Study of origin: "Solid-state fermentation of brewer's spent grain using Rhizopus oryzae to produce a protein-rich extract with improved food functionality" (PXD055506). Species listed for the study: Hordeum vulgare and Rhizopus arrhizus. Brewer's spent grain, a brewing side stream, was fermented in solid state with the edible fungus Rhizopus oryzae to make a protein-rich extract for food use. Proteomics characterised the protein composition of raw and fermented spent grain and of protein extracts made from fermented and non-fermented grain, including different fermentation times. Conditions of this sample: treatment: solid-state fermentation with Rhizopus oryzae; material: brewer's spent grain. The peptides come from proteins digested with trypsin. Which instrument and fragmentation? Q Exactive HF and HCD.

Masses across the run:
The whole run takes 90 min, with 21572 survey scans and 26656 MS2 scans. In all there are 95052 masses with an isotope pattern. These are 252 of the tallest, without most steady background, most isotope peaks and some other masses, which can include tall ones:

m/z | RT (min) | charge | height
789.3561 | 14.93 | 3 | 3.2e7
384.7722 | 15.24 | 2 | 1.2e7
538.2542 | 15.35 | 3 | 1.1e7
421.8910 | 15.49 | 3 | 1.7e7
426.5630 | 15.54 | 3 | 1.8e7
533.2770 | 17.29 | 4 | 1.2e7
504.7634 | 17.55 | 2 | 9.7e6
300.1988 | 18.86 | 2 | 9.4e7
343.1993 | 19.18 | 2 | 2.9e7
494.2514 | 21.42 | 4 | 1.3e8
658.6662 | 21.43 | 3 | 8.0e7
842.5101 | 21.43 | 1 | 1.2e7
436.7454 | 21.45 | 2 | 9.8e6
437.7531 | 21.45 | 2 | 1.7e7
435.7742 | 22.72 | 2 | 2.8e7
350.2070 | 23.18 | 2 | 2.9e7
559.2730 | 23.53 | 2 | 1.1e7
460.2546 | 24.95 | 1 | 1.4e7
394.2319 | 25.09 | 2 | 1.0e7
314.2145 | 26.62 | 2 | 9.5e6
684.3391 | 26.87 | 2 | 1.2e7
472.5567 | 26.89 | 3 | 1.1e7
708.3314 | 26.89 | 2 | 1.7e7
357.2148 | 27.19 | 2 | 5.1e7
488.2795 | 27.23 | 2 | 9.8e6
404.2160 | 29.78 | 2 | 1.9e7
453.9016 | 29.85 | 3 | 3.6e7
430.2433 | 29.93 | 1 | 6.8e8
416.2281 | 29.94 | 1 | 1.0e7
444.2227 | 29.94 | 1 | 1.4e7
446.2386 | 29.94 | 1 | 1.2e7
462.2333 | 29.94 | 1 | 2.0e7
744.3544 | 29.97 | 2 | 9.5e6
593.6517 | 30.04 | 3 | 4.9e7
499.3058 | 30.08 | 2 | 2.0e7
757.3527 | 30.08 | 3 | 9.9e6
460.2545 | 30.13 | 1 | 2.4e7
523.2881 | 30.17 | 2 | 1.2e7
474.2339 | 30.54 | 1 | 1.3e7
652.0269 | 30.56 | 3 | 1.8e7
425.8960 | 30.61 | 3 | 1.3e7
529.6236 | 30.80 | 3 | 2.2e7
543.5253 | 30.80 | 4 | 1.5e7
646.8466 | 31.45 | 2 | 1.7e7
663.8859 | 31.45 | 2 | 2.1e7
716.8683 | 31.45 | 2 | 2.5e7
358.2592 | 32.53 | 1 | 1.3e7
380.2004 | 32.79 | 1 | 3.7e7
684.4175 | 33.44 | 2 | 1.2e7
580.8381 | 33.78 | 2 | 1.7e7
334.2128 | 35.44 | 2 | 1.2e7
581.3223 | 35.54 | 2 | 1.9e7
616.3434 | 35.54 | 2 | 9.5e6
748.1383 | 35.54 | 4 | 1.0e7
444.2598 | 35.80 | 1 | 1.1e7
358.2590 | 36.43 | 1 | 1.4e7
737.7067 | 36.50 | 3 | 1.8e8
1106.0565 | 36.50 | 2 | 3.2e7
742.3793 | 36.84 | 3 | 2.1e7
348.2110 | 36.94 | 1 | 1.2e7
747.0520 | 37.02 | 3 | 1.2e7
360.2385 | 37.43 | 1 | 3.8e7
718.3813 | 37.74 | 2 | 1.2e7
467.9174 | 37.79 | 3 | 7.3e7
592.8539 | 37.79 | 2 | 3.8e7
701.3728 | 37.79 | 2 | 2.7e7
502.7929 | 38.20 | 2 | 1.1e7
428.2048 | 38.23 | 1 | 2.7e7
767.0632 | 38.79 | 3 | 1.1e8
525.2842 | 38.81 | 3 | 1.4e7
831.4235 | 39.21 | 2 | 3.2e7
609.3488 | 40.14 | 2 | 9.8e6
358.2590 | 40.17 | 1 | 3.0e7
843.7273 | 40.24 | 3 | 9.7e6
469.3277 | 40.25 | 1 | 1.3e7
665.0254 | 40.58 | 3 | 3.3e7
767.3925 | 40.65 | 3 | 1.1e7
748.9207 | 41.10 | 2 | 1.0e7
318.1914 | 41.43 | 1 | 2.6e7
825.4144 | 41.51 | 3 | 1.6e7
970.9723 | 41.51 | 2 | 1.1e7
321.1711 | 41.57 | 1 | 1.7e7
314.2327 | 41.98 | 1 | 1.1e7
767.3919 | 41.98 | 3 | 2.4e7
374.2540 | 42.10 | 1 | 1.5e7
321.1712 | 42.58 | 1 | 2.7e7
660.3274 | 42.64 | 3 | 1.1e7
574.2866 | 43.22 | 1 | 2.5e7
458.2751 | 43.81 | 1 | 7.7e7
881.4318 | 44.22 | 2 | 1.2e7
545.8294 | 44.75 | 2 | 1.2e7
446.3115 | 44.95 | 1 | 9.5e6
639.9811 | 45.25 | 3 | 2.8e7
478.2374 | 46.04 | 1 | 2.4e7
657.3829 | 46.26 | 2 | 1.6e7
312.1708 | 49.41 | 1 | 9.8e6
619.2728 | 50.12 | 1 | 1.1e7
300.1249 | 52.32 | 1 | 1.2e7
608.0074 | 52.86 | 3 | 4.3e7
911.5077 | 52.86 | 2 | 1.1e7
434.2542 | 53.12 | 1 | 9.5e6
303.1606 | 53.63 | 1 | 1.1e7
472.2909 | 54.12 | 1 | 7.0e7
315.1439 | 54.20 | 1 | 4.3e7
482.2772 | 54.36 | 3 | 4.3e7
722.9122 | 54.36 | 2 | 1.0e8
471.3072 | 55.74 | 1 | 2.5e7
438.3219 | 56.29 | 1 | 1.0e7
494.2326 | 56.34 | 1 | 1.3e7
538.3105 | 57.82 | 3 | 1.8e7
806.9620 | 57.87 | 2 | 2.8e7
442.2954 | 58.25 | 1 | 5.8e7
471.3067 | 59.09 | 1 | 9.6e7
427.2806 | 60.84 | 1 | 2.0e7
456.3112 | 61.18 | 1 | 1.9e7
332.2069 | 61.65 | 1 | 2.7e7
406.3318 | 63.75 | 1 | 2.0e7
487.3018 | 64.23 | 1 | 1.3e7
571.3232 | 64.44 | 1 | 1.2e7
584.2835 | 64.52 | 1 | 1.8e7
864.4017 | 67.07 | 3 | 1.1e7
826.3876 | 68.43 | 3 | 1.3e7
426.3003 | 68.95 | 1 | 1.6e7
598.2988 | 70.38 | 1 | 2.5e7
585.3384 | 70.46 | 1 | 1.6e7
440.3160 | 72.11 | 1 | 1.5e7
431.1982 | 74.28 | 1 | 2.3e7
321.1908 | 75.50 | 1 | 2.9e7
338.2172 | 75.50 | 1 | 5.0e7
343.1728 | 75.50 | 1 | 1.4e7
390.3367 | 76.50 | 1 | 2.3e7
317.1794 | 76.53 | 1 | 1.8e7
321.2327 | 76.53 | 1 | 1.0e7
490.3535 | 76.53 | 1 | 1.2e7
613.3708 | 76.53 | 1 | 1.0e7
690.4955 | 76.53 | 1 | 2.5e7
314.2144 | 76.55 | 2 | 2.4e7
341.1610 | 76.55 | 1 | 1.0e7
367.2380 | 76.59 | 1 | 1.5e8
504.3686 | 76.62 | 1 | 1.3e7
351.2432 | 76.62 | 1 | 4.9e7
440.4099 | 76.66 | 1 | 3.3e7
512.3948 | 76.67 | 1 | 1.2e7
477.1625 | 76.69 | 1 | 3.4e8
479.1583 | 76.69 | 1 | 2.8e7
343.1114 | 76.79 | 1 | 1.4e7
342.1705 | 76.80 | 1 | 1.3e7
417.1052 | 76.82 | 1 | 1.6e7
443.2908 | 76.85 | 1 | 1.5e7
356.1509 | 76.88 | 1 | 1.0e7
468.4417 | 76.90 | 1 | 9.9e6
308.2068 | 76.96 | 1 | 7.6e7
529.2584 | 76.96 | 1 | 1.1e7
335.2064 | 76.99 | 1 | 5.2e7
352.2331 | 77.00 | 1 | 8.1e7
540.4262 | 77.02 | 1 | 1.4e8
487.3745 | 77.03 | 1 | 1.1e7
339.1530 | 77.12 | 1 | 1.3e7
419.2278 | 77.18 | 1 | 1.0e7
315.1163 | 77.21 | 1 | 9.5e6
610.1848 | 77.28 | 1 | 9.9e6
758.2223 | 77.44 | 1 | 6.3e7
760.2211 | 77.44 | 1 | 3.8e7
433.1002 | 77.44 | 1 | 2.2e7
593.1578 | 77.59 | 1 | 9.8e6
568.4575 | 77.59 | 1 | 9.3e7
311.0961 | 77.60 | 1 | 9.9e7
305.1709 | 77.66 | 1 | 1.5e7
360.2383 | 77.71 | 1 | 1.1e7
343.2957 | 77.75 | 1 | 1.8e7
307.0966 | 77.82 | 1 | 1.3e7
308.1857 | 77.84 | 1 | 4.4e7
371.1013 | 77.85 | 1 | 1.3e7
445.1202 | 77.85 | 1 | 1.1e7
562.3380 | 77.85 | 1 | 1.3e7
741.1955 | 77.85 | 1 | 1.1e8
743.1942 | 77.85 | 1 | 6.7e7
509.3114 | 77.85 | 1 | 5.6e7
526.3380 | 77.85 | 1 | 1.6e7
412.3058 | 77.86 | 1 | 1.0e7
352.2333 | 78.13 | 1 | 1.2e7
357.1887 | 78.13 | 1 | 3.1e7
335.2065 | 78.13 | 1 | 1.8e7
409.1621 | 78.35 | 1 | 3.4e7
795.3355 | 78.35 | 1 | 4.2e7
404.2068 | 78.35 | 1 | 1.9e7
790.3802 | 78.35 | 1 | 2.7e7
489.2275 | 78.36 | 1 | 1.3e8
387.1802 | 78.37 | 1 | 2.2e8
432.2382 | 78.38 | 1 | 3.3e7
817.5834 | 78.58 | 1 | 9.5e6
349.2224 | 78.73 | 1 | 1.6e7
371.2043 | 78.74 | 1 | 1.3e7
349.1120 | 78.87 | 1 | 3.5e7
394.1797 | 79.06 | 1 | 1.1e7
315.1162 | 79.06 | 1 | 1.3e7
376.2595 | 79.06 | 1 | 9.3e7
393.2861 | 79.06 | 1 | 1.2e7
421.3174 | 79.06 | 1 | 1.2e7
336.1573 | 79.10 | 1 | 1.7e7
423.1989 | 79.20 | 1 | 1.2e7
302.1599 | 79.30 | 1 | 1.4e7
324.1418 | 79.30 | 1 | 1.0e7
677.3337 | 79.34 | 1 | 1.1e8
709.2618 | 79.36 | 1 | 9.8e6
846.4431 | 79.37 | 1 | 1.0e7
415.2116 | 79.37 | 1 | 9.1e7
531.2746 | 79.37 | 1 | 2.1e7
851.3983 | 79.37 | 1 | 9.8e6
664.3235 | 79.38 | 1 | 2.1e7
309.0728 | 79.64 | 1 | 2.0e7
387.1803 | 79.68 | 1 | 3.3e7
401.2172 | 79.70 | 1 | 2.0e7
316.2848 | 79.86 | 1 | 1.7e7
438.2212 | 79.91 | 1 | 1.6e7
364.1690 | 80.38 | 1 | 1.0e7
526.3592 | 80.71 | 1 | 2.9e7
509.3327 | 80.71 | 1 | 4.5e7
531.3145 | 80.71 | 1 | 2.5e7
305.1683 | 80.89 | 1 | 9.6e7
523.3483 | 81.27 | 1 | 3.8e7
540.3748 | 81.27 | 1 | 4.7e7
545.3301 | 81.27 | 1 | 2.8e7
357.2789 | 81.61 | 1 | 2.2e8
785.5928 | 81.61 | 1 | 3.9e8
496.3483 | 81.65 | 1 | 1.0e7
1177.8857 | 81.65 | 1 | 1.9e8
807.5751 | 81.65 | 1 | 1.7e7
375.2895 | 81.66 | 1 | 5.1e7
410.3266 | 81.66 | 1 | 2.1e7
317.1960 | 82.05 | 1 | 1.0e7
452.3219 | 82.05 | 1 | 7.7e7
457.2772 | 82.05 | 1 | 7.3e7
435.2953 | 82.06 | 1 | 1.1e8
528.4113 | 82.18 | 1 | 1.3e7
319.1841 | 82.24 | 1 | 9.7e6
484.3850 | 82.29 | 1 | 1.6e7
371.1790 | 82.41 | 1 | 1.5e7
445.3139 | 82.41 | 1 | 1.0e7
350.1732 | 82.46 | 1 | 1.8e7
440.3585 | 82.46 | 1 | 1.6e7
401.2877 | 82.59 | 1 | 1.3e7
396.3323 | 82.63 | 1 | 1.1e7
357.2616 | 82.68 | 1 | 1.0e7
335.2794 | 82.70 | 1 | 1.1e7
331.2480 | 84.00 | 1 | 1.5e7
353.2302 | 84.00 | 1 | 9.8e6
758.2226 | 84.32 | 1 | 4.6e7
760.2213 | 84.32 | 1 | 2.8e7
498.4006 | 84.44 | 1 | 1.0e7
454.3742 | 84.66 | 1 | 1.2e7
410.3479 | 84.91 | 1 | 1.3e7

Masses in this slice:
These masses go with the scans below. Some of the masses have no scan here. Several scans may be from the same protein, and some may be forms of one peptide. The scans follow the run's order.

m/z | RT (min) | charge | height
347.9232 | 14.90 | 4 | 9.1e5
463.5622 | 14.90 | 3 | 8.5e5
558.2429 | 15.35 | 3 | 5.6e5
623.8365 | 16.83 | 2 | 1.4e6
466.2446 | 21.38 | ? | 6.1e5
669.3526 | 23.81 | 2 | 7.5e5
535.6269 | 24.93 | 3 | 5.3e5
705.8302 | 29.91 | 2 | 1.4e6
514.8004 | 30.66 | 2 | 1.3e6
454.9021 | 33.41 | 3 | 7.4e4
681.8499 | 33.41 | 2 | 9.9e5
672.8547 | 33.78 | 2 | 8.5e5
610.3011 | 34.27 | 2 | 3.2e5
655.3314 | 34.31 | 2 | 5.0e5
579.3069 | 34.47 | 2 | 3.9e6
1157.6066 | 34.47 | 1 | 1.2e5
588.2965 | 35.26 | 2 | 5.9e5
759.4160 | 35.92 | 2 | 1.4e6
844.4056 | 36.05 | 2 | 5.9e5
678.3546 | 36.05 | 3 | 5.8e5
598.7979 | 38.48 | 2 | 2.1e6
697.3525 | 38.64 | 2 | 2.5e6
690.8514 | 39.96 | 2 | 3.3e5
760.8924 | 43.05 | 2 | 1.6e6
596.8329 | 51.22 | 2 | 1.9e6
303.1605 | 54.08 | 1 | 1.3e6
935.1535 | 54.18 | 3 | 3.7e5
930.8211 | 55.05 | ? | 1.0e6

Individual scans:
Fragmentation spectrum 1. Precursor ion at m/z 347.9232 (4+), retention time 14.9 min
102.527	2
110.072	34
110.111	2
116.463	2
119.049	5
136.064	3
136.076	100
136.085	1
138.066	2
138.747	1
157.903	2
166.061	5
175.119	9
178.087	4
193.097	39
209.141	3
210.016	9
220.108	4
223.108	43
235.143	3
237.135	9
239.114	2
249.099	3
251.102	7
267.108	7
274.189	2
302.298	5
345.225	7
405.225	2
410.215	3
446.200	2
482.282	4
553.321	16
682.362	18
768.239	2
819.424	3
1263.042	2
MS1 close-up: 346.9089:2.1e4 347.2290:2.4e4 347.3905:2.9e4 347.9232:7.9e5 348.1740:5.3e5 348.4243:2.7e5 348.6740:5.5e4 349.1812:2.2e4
Matched peaks: 175.119 y1 +R | 274.189 y2 +V | 345.225 y3 +A | 482.282 y4 +H | 553.321 y5 +A | 682.362 y6 +E | 819.424 y7 +H | 410.215 y7++ | 193.097 a2 | 209.141 int. VH-CO | 223.108 int. YS-CO | 237.135 int. VH | 239.114 int. HE-CO | 249.099 int. HE-H2O | 251.102 int. YS | 267.108 int. HE | 110.072 H immonium | 136.076 Y immonium
ID: GYSYVHEAHAVR
Confidence in the match: very strong

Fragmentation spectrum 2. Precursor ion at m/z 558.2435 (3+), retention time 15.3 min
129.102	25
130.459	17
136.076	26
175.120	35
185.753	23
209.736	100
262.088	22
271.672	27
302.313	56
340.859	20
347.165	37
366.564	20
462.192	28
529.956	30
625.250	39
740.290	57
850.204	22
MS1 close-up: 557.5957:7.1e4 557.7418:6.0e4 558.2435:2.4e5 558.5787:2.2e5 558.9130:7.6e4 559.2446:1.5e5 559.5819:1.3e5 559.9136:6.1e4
Matched peaks: 175.120 y1 +R | 347.165 y3 +GD | 462.192 y4 +D | 625.250 y5 +Y | 740.290 y6 +D | 136.076 Y immonium
ID: KAETNEM[Oxidation]IDYDGDR
Confidence in the match: strong

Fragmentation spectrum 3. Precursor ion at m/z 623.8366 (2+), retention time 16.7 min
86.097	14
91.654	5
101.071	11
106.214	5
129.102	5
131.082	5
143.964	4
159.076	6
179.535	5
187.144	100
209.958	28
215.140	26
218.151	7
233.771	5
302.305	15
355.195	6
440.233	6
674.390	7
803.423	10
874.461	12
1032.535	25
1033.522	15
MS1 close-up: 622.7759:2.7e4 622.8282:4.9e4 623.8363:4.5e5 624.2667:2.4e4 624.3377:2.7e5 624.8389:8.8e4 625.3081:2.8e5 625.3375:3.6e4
Matched peaks: 218.151 y2 +AK | 674.390 y6 | 803.423 y7 +E | 874.461 y8 +A | 1032.535 y10 +SA | 215.140 b2 +TL | 129.102 y1-H2O | 355.195 b4-H2O | 187.144 a2 | 131.082 int. SA-CO | 159.076 int. SA | 86.097 L/I immonium | 101.071 Q immonium
ID: TLSAAEQNTIAK
Confidence in the match: strong

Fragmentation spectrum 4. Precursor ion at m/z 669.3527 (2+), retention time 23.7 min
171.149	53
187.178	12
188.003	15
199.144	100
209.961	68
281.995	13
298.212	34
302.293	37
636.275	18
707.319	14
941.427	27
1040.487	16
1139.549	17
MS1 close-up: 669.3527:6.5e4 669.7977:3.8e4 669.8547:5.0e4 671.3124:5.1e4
Matched peaks: 707.319 y7 | 941.427 y9 +AY | 1040.487 y10 +V | 1139.549 y11 +V | 199.144 b2 +VV | 298.212 b3 +V | 171.149 a2
ID: VVVVAYASDEASK
Confidence in the match: strong

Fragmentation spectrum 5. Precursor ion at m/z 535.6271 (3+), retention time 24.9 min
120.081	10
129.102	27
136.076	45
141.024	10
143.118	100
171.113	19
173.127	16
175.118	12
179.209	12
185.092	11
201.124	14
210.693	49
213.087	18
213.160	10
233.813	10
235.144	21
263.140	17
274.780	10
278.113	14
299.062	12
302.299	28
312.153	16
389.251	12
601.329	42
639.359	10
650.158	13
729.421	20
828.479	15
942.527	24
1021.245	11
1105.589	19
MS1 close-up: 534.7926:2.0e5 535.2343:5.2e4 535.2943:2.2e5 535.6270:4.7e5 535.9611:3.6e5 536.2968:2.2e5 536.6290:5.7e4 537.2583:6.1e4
Matched peaks: 175.118 y1 +R | 389.251 y3 +LT | 601.329 y5 +PD | 729.421 y6 +K | 828.479 y7 +V | 942.527 y8 +N | 1105.589 y9 +Y | 171.113 b2 +AV | 143.118 a2 | 173.127 int. TV-CO | 185.092 int. PD-CO | 201.124 int. TV | 213.087 int. PD | 235.144 int. VY-CO | 263.140 int. VY | 278.113 int. YN | 136.076 Y immonium
ID: AVETVYNVKPDLTR
Confidence in the match: very strong

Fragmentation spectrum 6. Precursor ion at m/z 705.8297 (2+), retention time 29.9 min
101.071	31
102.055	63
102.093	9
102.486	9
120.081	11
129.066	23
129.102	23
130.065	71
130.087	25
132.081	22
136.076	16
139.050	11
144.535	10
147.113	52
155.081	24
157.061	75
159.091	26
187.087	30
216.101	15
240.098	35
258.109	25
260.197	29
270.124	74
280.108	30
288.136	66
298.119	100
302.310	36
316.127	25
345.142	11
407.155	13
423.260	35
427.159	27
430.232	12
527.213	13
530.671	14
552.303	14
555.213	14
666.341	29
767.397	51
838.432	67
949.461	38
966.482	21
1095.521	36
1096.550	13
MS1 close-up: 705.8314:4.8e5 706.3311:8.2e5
Matched peaks: 147.113 y1 +K | 260.197 y2 +L | 423.260 y3 +Y | 552.303 y4 +E | 666.341 y5 +N | 767.397 y6 +T | 838.432 y7 +A | 966.482 y8 +Q | 1095.521 y9 +E | 316.127 b2 +EW | 129.102 y1-H2O | 130.087 y1-NH3 | 949.461 y8-NH3 | 298.119 b2-H2O | 427.159 b3-H2O | 555.213 b4-H2O | 102.055 a1 | 288.136 a2 | 240.098 int. EQ-H2O | 258.109 int. EQ | 345.142 int. TNE | 407.155 int. NEY | 101.071 Q immonium | 136.076 Y immonium | 159.091 W immonium
ID: EWEQATNEYLK
Confidence in the match: very strong

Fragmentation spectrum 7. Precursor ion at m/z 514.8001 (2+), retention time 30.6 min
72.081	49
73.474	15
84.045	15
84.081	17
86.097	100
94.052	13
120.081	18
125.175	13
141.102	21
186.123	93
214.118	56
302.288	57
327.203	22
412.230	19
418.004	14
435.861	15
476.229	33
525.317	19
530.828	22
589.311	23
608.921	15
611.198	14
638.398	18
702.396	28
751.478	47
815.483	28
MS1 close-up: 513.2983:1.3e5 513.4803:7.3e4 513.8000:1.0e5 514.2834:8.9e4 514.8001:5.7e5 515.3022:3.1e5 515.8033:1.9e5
Matched peaks: 476.229 y4 | 589.311 y5 +L | 702.396 y6 +L | 815.483 y7 +L | 214.118 b2 +NV | 327.203 b3 +L | 412.230 y4-CH4SO | 525.317 y5-CH4SO | 638.398 y6-CH4SO | 751.478 y7-CH4SO | 186.123 a2 | 72.081 V immonium | 86.097 L/I immonium
ID: NVLLLPM[Oxidation]GR
Confidence in the match: very strong

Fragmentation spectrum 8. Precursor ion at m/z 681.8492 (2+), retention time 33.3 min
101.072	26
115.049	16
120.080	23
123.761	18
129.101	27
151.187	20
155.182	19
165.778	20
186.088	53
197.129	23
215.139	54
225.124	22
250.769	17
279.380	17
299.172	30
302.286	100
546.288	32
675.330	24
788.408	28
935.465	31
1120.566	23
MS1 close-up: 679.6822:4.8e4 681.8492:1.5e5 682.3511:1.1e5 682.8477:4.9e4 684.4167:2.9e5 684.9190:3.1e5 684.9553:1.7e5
Matched peaks: 546.288 y5 | 675.330 y6 +E | 788.408 y7 +L | 935.465 y8 +F | 1120.566 y10 +GQ | 129.101 y1-H2O | 225.124 b2-H2O | 215.139 a2 | 299.172 int. LGQ | 101.072 Q immonium | 120.080 F immonium
ID: ELGQFLEAEQAK
Confidence in the match: strong

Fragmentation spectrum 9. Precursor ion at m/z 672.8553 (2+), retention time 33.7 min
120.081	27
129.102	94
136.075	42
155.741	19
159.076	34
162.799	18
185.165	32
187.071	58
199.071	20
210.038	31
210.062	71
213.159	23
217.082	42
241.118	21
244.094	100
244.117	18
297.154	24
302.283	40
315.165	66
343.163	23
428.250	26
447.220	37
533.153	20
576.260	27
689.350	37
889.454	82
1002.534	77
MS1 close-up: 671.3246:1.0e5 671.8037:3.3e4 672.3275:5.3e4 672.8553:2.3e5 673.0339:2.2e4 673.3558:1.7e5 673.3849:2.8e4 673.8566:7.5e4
Matched peaks: 447.220 y4 | 576.260 y5 +E | 689.350 y6 +I | 889.454 y8 +TV | 1002.534 y9 +L | 187.071 b2 +GE | 244.094 b3 +G | 343.163 b4 +V | 129.102 y1-H2O | 315.165 y3-H2O | 159.076 a2 | 185.165 int. VL-CO | 213.159 int. VL
ID: GEGVLTVIENGEK
Confidence in the match: very strong

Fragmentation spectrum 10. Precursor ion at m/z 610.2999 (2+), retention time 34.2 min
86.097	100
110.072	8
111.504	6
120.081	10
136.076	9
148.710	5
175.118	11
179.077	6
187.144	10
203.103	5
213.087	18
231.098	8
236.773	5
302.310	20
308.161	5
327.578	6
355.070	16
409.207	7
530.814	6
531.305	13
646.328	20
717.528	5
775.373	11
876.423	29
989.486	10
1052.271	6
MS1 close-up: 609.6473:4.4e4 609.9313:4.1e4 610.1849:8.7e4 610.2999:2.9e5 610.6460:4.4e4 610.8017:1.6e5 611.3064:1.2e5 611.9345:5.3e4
Matched peaks: 175.118 y1 +R | 531.305 y4 +GWL | 646.328 y5 +D | 775.373 y6 +E | 876.423 y7 +T | 231.098 b2 +ET | 213.087 b2-H2O | 203.103 a2 | 86.097 L/I immonium
ID: ETITEDGWLR
Confidence in the match: very strong

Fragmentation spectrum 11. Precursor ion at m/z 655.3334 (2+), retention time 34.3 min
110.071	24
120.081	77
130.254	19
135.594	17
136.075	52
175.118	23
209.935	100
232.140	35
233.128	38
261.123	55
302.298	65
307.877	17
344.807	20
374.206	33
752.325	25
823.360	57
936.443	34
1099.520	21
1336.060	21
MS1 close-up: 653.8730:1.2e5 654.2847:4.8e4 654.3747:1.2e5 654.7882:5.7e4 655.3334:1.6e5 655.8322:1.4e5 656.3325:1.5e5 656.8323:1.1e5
Matched peaks: 175.118 y1 +R | 232.140 y2 +G | 752.325 y8 | 823.360 y9 +A | 936.443 y10 +I | 1099.520 y11 +Y | 374.206 b3 +IPY | 233.128 int. PY-CO | 261.123 int. PY | 120.081 F immonium | 136.075 Y immonium
ID: IPYIASGGFGDGR
Confidence in the match: very strong

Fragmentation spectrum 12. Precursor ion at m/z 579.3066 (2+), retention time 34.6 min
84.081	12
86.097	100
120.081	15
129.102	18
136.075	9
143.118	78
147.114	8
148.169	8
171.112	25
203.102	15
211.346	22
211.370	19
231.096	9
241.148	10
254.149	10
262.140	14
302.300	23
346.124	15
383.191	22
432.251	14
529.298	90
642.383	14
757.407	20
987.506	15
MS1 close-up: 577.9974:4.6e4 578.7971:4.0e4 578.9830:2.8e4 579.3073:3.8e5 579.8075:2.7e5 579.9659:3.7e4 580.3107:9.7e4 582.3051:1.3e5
Matched peaks: 147.114 y1 +K | 262.140 y2 +D | 432.251 y4 +GL | 529.298 y5 +P | 642.383 y6 +I | 757.407 y7 +D | 987.506 y9 +TE | 171.112 b2 +GL | 129.102 y1-H2O | 254.149 b3-H2O | 383.191 b4-H2O | 143.118 a2 | 203.102 int. TE-CO | 231.096 int. TE | 346.124 int. TED | 84.081 K-NH3 immonium | 86.097 L/I immonium
ID: GLTEDIPGLDK
Confidence in the match: very strong

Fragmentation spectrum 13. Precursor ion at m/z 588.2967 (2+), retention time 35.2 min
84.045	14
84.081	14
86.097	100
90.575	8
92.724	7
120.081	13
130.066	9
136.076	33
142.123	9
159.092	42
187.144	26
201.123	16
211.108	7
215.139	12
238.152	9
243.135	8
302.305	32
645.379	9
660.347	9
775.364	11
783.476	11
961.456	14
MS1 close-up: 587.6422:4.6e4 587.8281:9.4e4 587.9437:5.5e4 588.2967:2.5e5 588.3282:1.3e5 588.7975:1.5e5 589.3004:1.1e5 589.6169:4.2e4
Matched peaks: 660.347 y5 | 775.364 y6 +D | 961.456 y7 +W | 215.139 b2 +LT | 201.123 y2-NH3 | 187.144 a2 | 84.045 Q-NH3 immonium | 84.081 K-NH3 immonium | 86.097 L/I immonium | 159.092 W immonium
ID: LTWDQWQAK
Confidence in the match: strong

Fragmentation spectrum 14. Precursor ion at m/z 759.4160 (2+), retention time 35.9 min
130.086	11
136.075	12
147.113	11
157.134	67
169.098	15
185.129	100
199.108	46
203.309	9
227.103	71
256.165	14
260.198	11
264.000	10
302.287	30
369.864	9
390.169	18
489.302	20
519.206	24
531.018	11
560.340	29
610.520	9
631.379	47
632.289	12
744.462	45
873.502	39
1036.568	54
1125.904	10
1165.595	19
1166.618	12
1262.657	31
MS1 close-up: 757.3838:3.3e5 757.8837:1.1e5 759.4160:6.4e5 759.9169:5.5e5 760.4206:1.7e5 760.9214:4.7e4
Matched peaks: 147.113 y1 +K | 260.198 y2 +L | 489.302 y4 +TQ | 560.340 y5 +A | 631.379 y6 +A | 744.462 y7 +I | 873.502 y8 +E | 1036.568 y9 +Y | 1165.595 y10 +E | 1262.657 y11 +P | 185.129 b2 +AL | 256.165 b3 +A | 130.086 y1-NH3 | 157.134 a2 | 169.098 int. AP | 199.108 int. PE-CO | 227.103 int. PE | 390.169 int. PEY | 519.206 int. PEYE | 632.289 int. PEYEI | 136.075 Y immonium
ID: ALAPEYEIAATQLK
Confidence in the match: very strong

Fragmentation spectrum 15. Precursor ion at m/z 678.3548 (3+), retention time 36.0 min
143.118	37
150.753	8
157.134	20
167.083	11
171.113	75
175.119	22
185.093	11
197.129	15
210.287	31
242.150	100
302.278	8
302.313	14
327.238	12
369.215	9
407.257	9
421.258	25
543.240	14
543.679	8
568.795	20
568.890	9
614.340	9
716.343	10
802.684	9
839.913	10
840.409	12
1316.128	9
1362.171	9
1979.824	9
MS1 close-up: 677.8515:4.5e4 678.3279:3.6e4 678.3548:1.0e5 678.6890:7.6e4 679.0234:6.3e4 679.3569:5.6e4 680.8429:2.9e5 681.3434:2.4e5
Matched peaks: 175.119 y1 +R | 421.258 y3 +VF | 568.795 y9++ | 839.913 y15++ | 171.113 b2 +AV | 242.150 b3 +A | 143.118 a2 | 167.083 int. PS-H2O | 185.093 int. PS | 369.215 int. AIPS | 543.240 int. PSVSGD | 840.409 y15++ iso1
ID: AVAIPSVSGDPSYRPDVFR
Confidence in the match: strong

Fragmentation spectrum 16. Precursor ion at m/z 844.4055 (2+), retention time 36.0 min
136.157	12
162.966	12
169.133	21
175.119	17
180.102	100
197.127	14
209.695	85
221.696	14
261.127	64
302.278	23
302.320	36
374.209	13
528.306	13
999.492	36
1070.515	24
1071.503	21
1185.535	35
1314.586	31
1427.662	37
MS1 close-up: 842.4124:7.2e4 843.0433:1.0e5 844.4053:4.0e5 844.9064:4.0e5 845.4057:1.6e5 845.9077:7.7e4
Matched peaks: 175.119 y1 +R | 999.492 y8 | 1070.515 y9 +A | 1185.535 y10 +D | 1314.586 y11 +E | 1427.662 y12 +L | 261.127 b2 +LM[Oxidation] | 374.209 b3 +L | 197.127 b2-CH4SO
ID: LM[Oxidation]LEDAGVNYEYVR
Confidence in the match: strong

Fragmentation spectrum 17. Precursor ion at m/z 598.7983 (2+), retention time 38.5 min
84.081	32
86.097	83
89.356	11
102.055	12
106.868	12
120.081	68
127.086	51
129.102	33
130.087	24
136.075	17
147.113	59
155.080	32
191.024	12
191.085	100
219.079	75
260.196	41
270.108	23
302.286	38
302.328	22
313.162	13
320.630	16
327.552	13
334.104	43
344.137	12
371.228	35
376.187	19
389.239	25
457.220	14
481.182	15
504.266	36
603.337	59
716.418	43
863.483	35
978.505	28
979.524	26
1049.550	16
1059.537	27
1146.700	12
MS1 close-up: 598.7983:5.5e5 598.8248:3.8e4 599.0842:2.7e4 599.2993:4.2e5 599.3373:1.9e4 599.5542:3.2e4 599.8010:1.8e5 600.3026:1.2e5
Matched peaks: 147.113 y1 +K | 260.196 y2 +L | 389.239 y3 +E | 504.266 y4 +D | 603.337 y5 +V | 716.418 y6 +L | 863.483 y7 +F | 978.505 y8 +D | 1049.550 y9 +A | 219.079 b2 +M[Oxidation]A | 334.104 b3 +D | 481.182 b4 +F | 129.102 y1-H2O | 130.087 y1-NH3 | 371.228 y3-H2O | 155.080 b2-CH4SO | 270.108 b3-CH4SO | 191.085 a2 | 376.187 int. DFL | 84.081 K-NH3 immonium | 86.097 L/I immonium | 102.055 E immonium | 120.081 F immonium
ID: M[Oxidation]ADFLVDELK
Confidence in the match: very strong

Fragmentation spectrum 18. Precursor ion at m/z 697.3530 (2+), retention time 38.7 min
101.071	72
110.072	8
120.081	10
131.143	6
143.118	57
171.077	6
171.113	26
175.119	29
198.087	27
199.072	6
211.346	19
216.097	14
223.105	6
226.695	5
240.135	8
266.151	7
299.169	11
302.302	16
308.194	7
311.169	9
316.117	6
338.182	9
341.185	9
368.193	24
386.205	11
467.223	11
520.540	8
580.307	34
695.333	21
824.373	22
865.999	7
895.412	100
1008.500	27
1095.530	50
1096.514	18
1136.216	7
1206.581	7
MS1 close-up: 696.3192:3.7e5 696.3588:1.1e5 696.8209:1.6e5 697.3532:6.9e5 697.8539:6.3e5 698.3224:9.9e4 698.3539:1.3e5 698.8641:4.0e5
Matched peaks: 175.119 y1 +R | 467.223 y3 +YE | 580.307 y4 +I | 695.333 y5 +D | 824.373 y6 +E | 895.412 y7 +A | 1008.500 y8 +I | 1095.530 y9 +S | 171.113 b2 +GL | 299.169 b3 +Q | 386.205 b4 +S | 368.193 b4-H2O | 143.118 a2 | 198.087 int. QS-H2O | 216.097 int. QS | 101.071 Q immonium
ID: GLQSIAEDIYER
Confidence in the match: very strong

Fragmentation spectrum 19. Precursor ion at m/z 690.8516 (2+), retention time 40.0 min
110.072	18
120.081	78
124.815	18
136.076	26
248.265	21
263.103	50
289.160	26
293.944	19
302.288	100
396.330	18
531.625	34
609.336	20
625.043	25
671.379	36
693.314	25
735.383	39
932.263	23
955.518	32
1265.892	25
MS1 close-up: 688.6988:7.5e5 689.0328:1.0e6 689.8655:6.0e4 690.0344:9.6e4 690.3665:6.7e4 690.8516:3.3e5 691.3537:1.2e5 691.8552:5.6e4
Matched peaks: 289.160 y3 +GGR | 735.383 y7 | 263.103 b2 +FD | 671.379 y7-CH4SO | 120.081 F immonium
ID: FDVGNIVM[Oxidation]VTGGR
Confidence in the match: strong

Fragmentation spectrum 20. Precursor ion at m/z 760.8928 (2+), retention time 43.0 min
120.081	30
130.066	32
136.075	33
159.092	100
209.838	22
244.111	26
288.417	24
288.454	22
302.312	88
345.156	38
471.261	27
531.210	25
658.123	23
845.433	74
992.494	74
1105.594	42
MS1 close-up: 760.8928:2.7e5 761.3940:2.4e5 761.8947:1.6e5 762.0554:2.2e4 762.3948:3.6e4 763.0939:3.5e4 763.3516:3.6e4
Matched peaks: 845.433 y8 | 992.494 y9 +F | 1105.594 y10 +L | 244.111 b2 +WG | 345.156 b3 +T | 120.081 F immonium | 159.092 W immonium
ID: WGTALFGGNEEVLK
Confidence in the match: strong

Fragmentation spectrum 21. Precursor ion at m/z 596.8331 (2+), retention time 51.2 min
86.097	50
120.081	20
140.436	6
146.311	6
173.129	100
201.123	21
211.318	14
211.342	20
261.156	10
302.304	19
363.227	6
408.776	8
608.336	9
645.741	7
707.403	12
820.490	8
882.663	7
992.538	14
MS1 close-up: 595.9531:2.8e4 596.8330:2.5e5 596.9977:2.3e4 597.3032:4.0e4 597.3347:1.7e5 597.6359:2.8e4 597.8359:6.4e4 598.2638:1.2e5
Matched peaks: 261.156 y2 +NK | 608.336 y5 +SFL | 707.403 y6 +V | 820.490 y7 +L | 992.538 y9 +GD | 201.123 b2 +SL | 173.129 a2 | 86.097 L/I immonium | 120.081 F immonium
ID: SLGDLVSFLNK
Confidence in the match: very strong

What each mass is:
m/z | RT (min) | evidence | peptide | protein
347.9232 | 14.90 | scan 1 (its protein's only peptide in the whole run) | GYSYVHEAHAVR | C2 domain-containing protein (A0A9P6XFE5) (rests on one peptide)
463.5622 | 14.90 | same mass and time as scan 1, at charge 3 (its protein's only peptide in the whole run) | GYSYVHEAHAVR | C2 domain-containing protein (A0A9P6XFE5) (rests on one peptide)
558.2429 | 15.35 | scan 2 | KAETNEM[Oxidation]IDYDGDR | Protein disulfide-isomerase (A0A9P6YAY3)
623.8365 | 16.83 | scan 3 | TLSAAEQNTIAK | Cytochrome c oxidase subunit IV (A0A9P7BWP4)
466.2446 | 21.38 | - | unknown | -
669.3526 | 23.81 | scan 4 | VVVVAYASDEASK | Protein disulfide-isomerase (A0A9P6YAY3)
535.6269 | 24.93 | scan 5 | AVETVYNVKPDLTR | Peptidase M20 dimerisation domain-containing protein (A0A9P7BRW2)
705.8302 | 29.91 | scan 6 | EWEQATNEYLK | Cytochrome c oxidase subunit IV (A0A9P7BWP4)
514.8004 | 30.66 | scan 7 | NVLLLPM[Oxidation]GR | Peptidase M20 dimerisation domain-containing protein (A0A9P7BRW2)
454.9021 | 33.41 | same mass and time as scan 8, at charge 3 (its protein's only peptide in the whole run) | ELGQFLEAEQAK | Mitochondrial import inner membrane translocase subunit (A0A9P6WZ72) (rests on one peptide)
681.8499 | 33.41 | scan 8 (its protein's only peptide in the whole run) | ELGQFLEAEQAK | Mitochondrial import inner membrane translocase subunit (A0A9P6WZ72) (rests on one peptide)
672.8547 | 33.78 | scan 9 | GEGVLTVIENGEK | Cupin type-1 domain-containing protein (A0A8I6X8S0)
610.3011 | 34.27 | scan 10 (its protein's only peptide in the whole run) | ETITEDGWLR | AMP-dependent synthetase/ligase domain-containing protein (A0A9P6YAU4) (rests on one peptide)
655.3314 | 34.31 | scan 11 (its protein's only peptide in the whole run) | IPYIASGGFGDGR | 2-nitropropane dioxygenase (A0A9P6XBQ6) (rests on one peptide)
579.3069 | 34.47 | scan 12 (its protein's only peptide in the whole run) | GLTEDIPGLDK | Elongation factor EFG domain-containing protein (A0A9P7C6X9) (rests on one peptide)
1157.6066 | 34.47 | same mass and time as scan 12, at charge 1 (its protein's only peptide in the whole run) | GLTEDIPGLDK | Elongation factor EFG domain-containing protein (A0A9P7C6X9) (rests on one peptide)
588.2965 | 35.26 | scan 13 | LTWDQWQAK | Glutathione S-transferase (A0A9P6XYL7)
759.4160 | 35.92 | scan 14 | ALAPEYEIAATQLK | Protein disulfide-isomerase (A0A9P6YAY3)
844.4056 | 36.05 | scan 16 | LM[Oxidation]LEDAGVNYEYVR | Glutathione S-transferase (A0A9P6XYL7)
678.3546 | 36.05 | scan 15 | AVAIPSVSGDPSYRPDVFR | Peptidase M20 dimerisation domain-containing protein (A0A9P7BRW2)
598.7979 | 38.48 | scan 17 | M[Oxidation]ADFLVDELK | Peptidase M20 dimerisation domain-containing protein (A0A9P7BRW2)
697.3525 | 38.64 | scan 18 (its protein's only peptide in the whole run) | GLQSIAEDIYER | D-lactate dehydratase (A0A9P7CEE9) (rests on one peptide)
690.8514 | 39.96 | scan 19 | FDVGNIVM[Oxidation]VTGGR | 40S ribosomal protein S4 (A0A9P6Y9Y0)
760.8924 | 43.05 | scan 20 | WGTALFGGNEEVLK | Glutathione S-transferase (A0A9P6XYL7)
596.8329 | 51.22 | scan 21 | SLGDLVSFLNK | Protein disulfide-isomerase (A0A9P6YAY3)
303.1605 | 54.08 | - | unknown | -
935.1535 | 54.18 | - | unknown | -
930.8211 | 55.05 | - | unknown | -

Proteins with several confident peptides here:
- Scans 2, 4, 14 and 21: 4 peptides of Protein disulfide-isomerase (G6F51_006443, A0A9P6YAY3). These scans cover residues 60-73, 151-163 and 443-467 of its 498 residues.
- Scans 3 and 6: 2 peptides of Cytochrome c oxidase subunit IV (G6F51_008105, A0A9P7BWP4). These scans cover residues 34-45 and 121-131 of its 155 residues.
- Scans 5, 7, 15 and 17: 4 peptides of Peptidase M20 dimerisation domain-containing protein (G6F64_006102, A0A9P7BRW2). These scans cover residues 22-50, 397-410 and 428-436 of its 472 residues.
- Scans 13, 16 and 20: 3 peptides of Glutathione S-transferase (G6F51_011640, A0A9P6XYL7). These scans cover residues 30-52 and 118-131 of its 217 residues.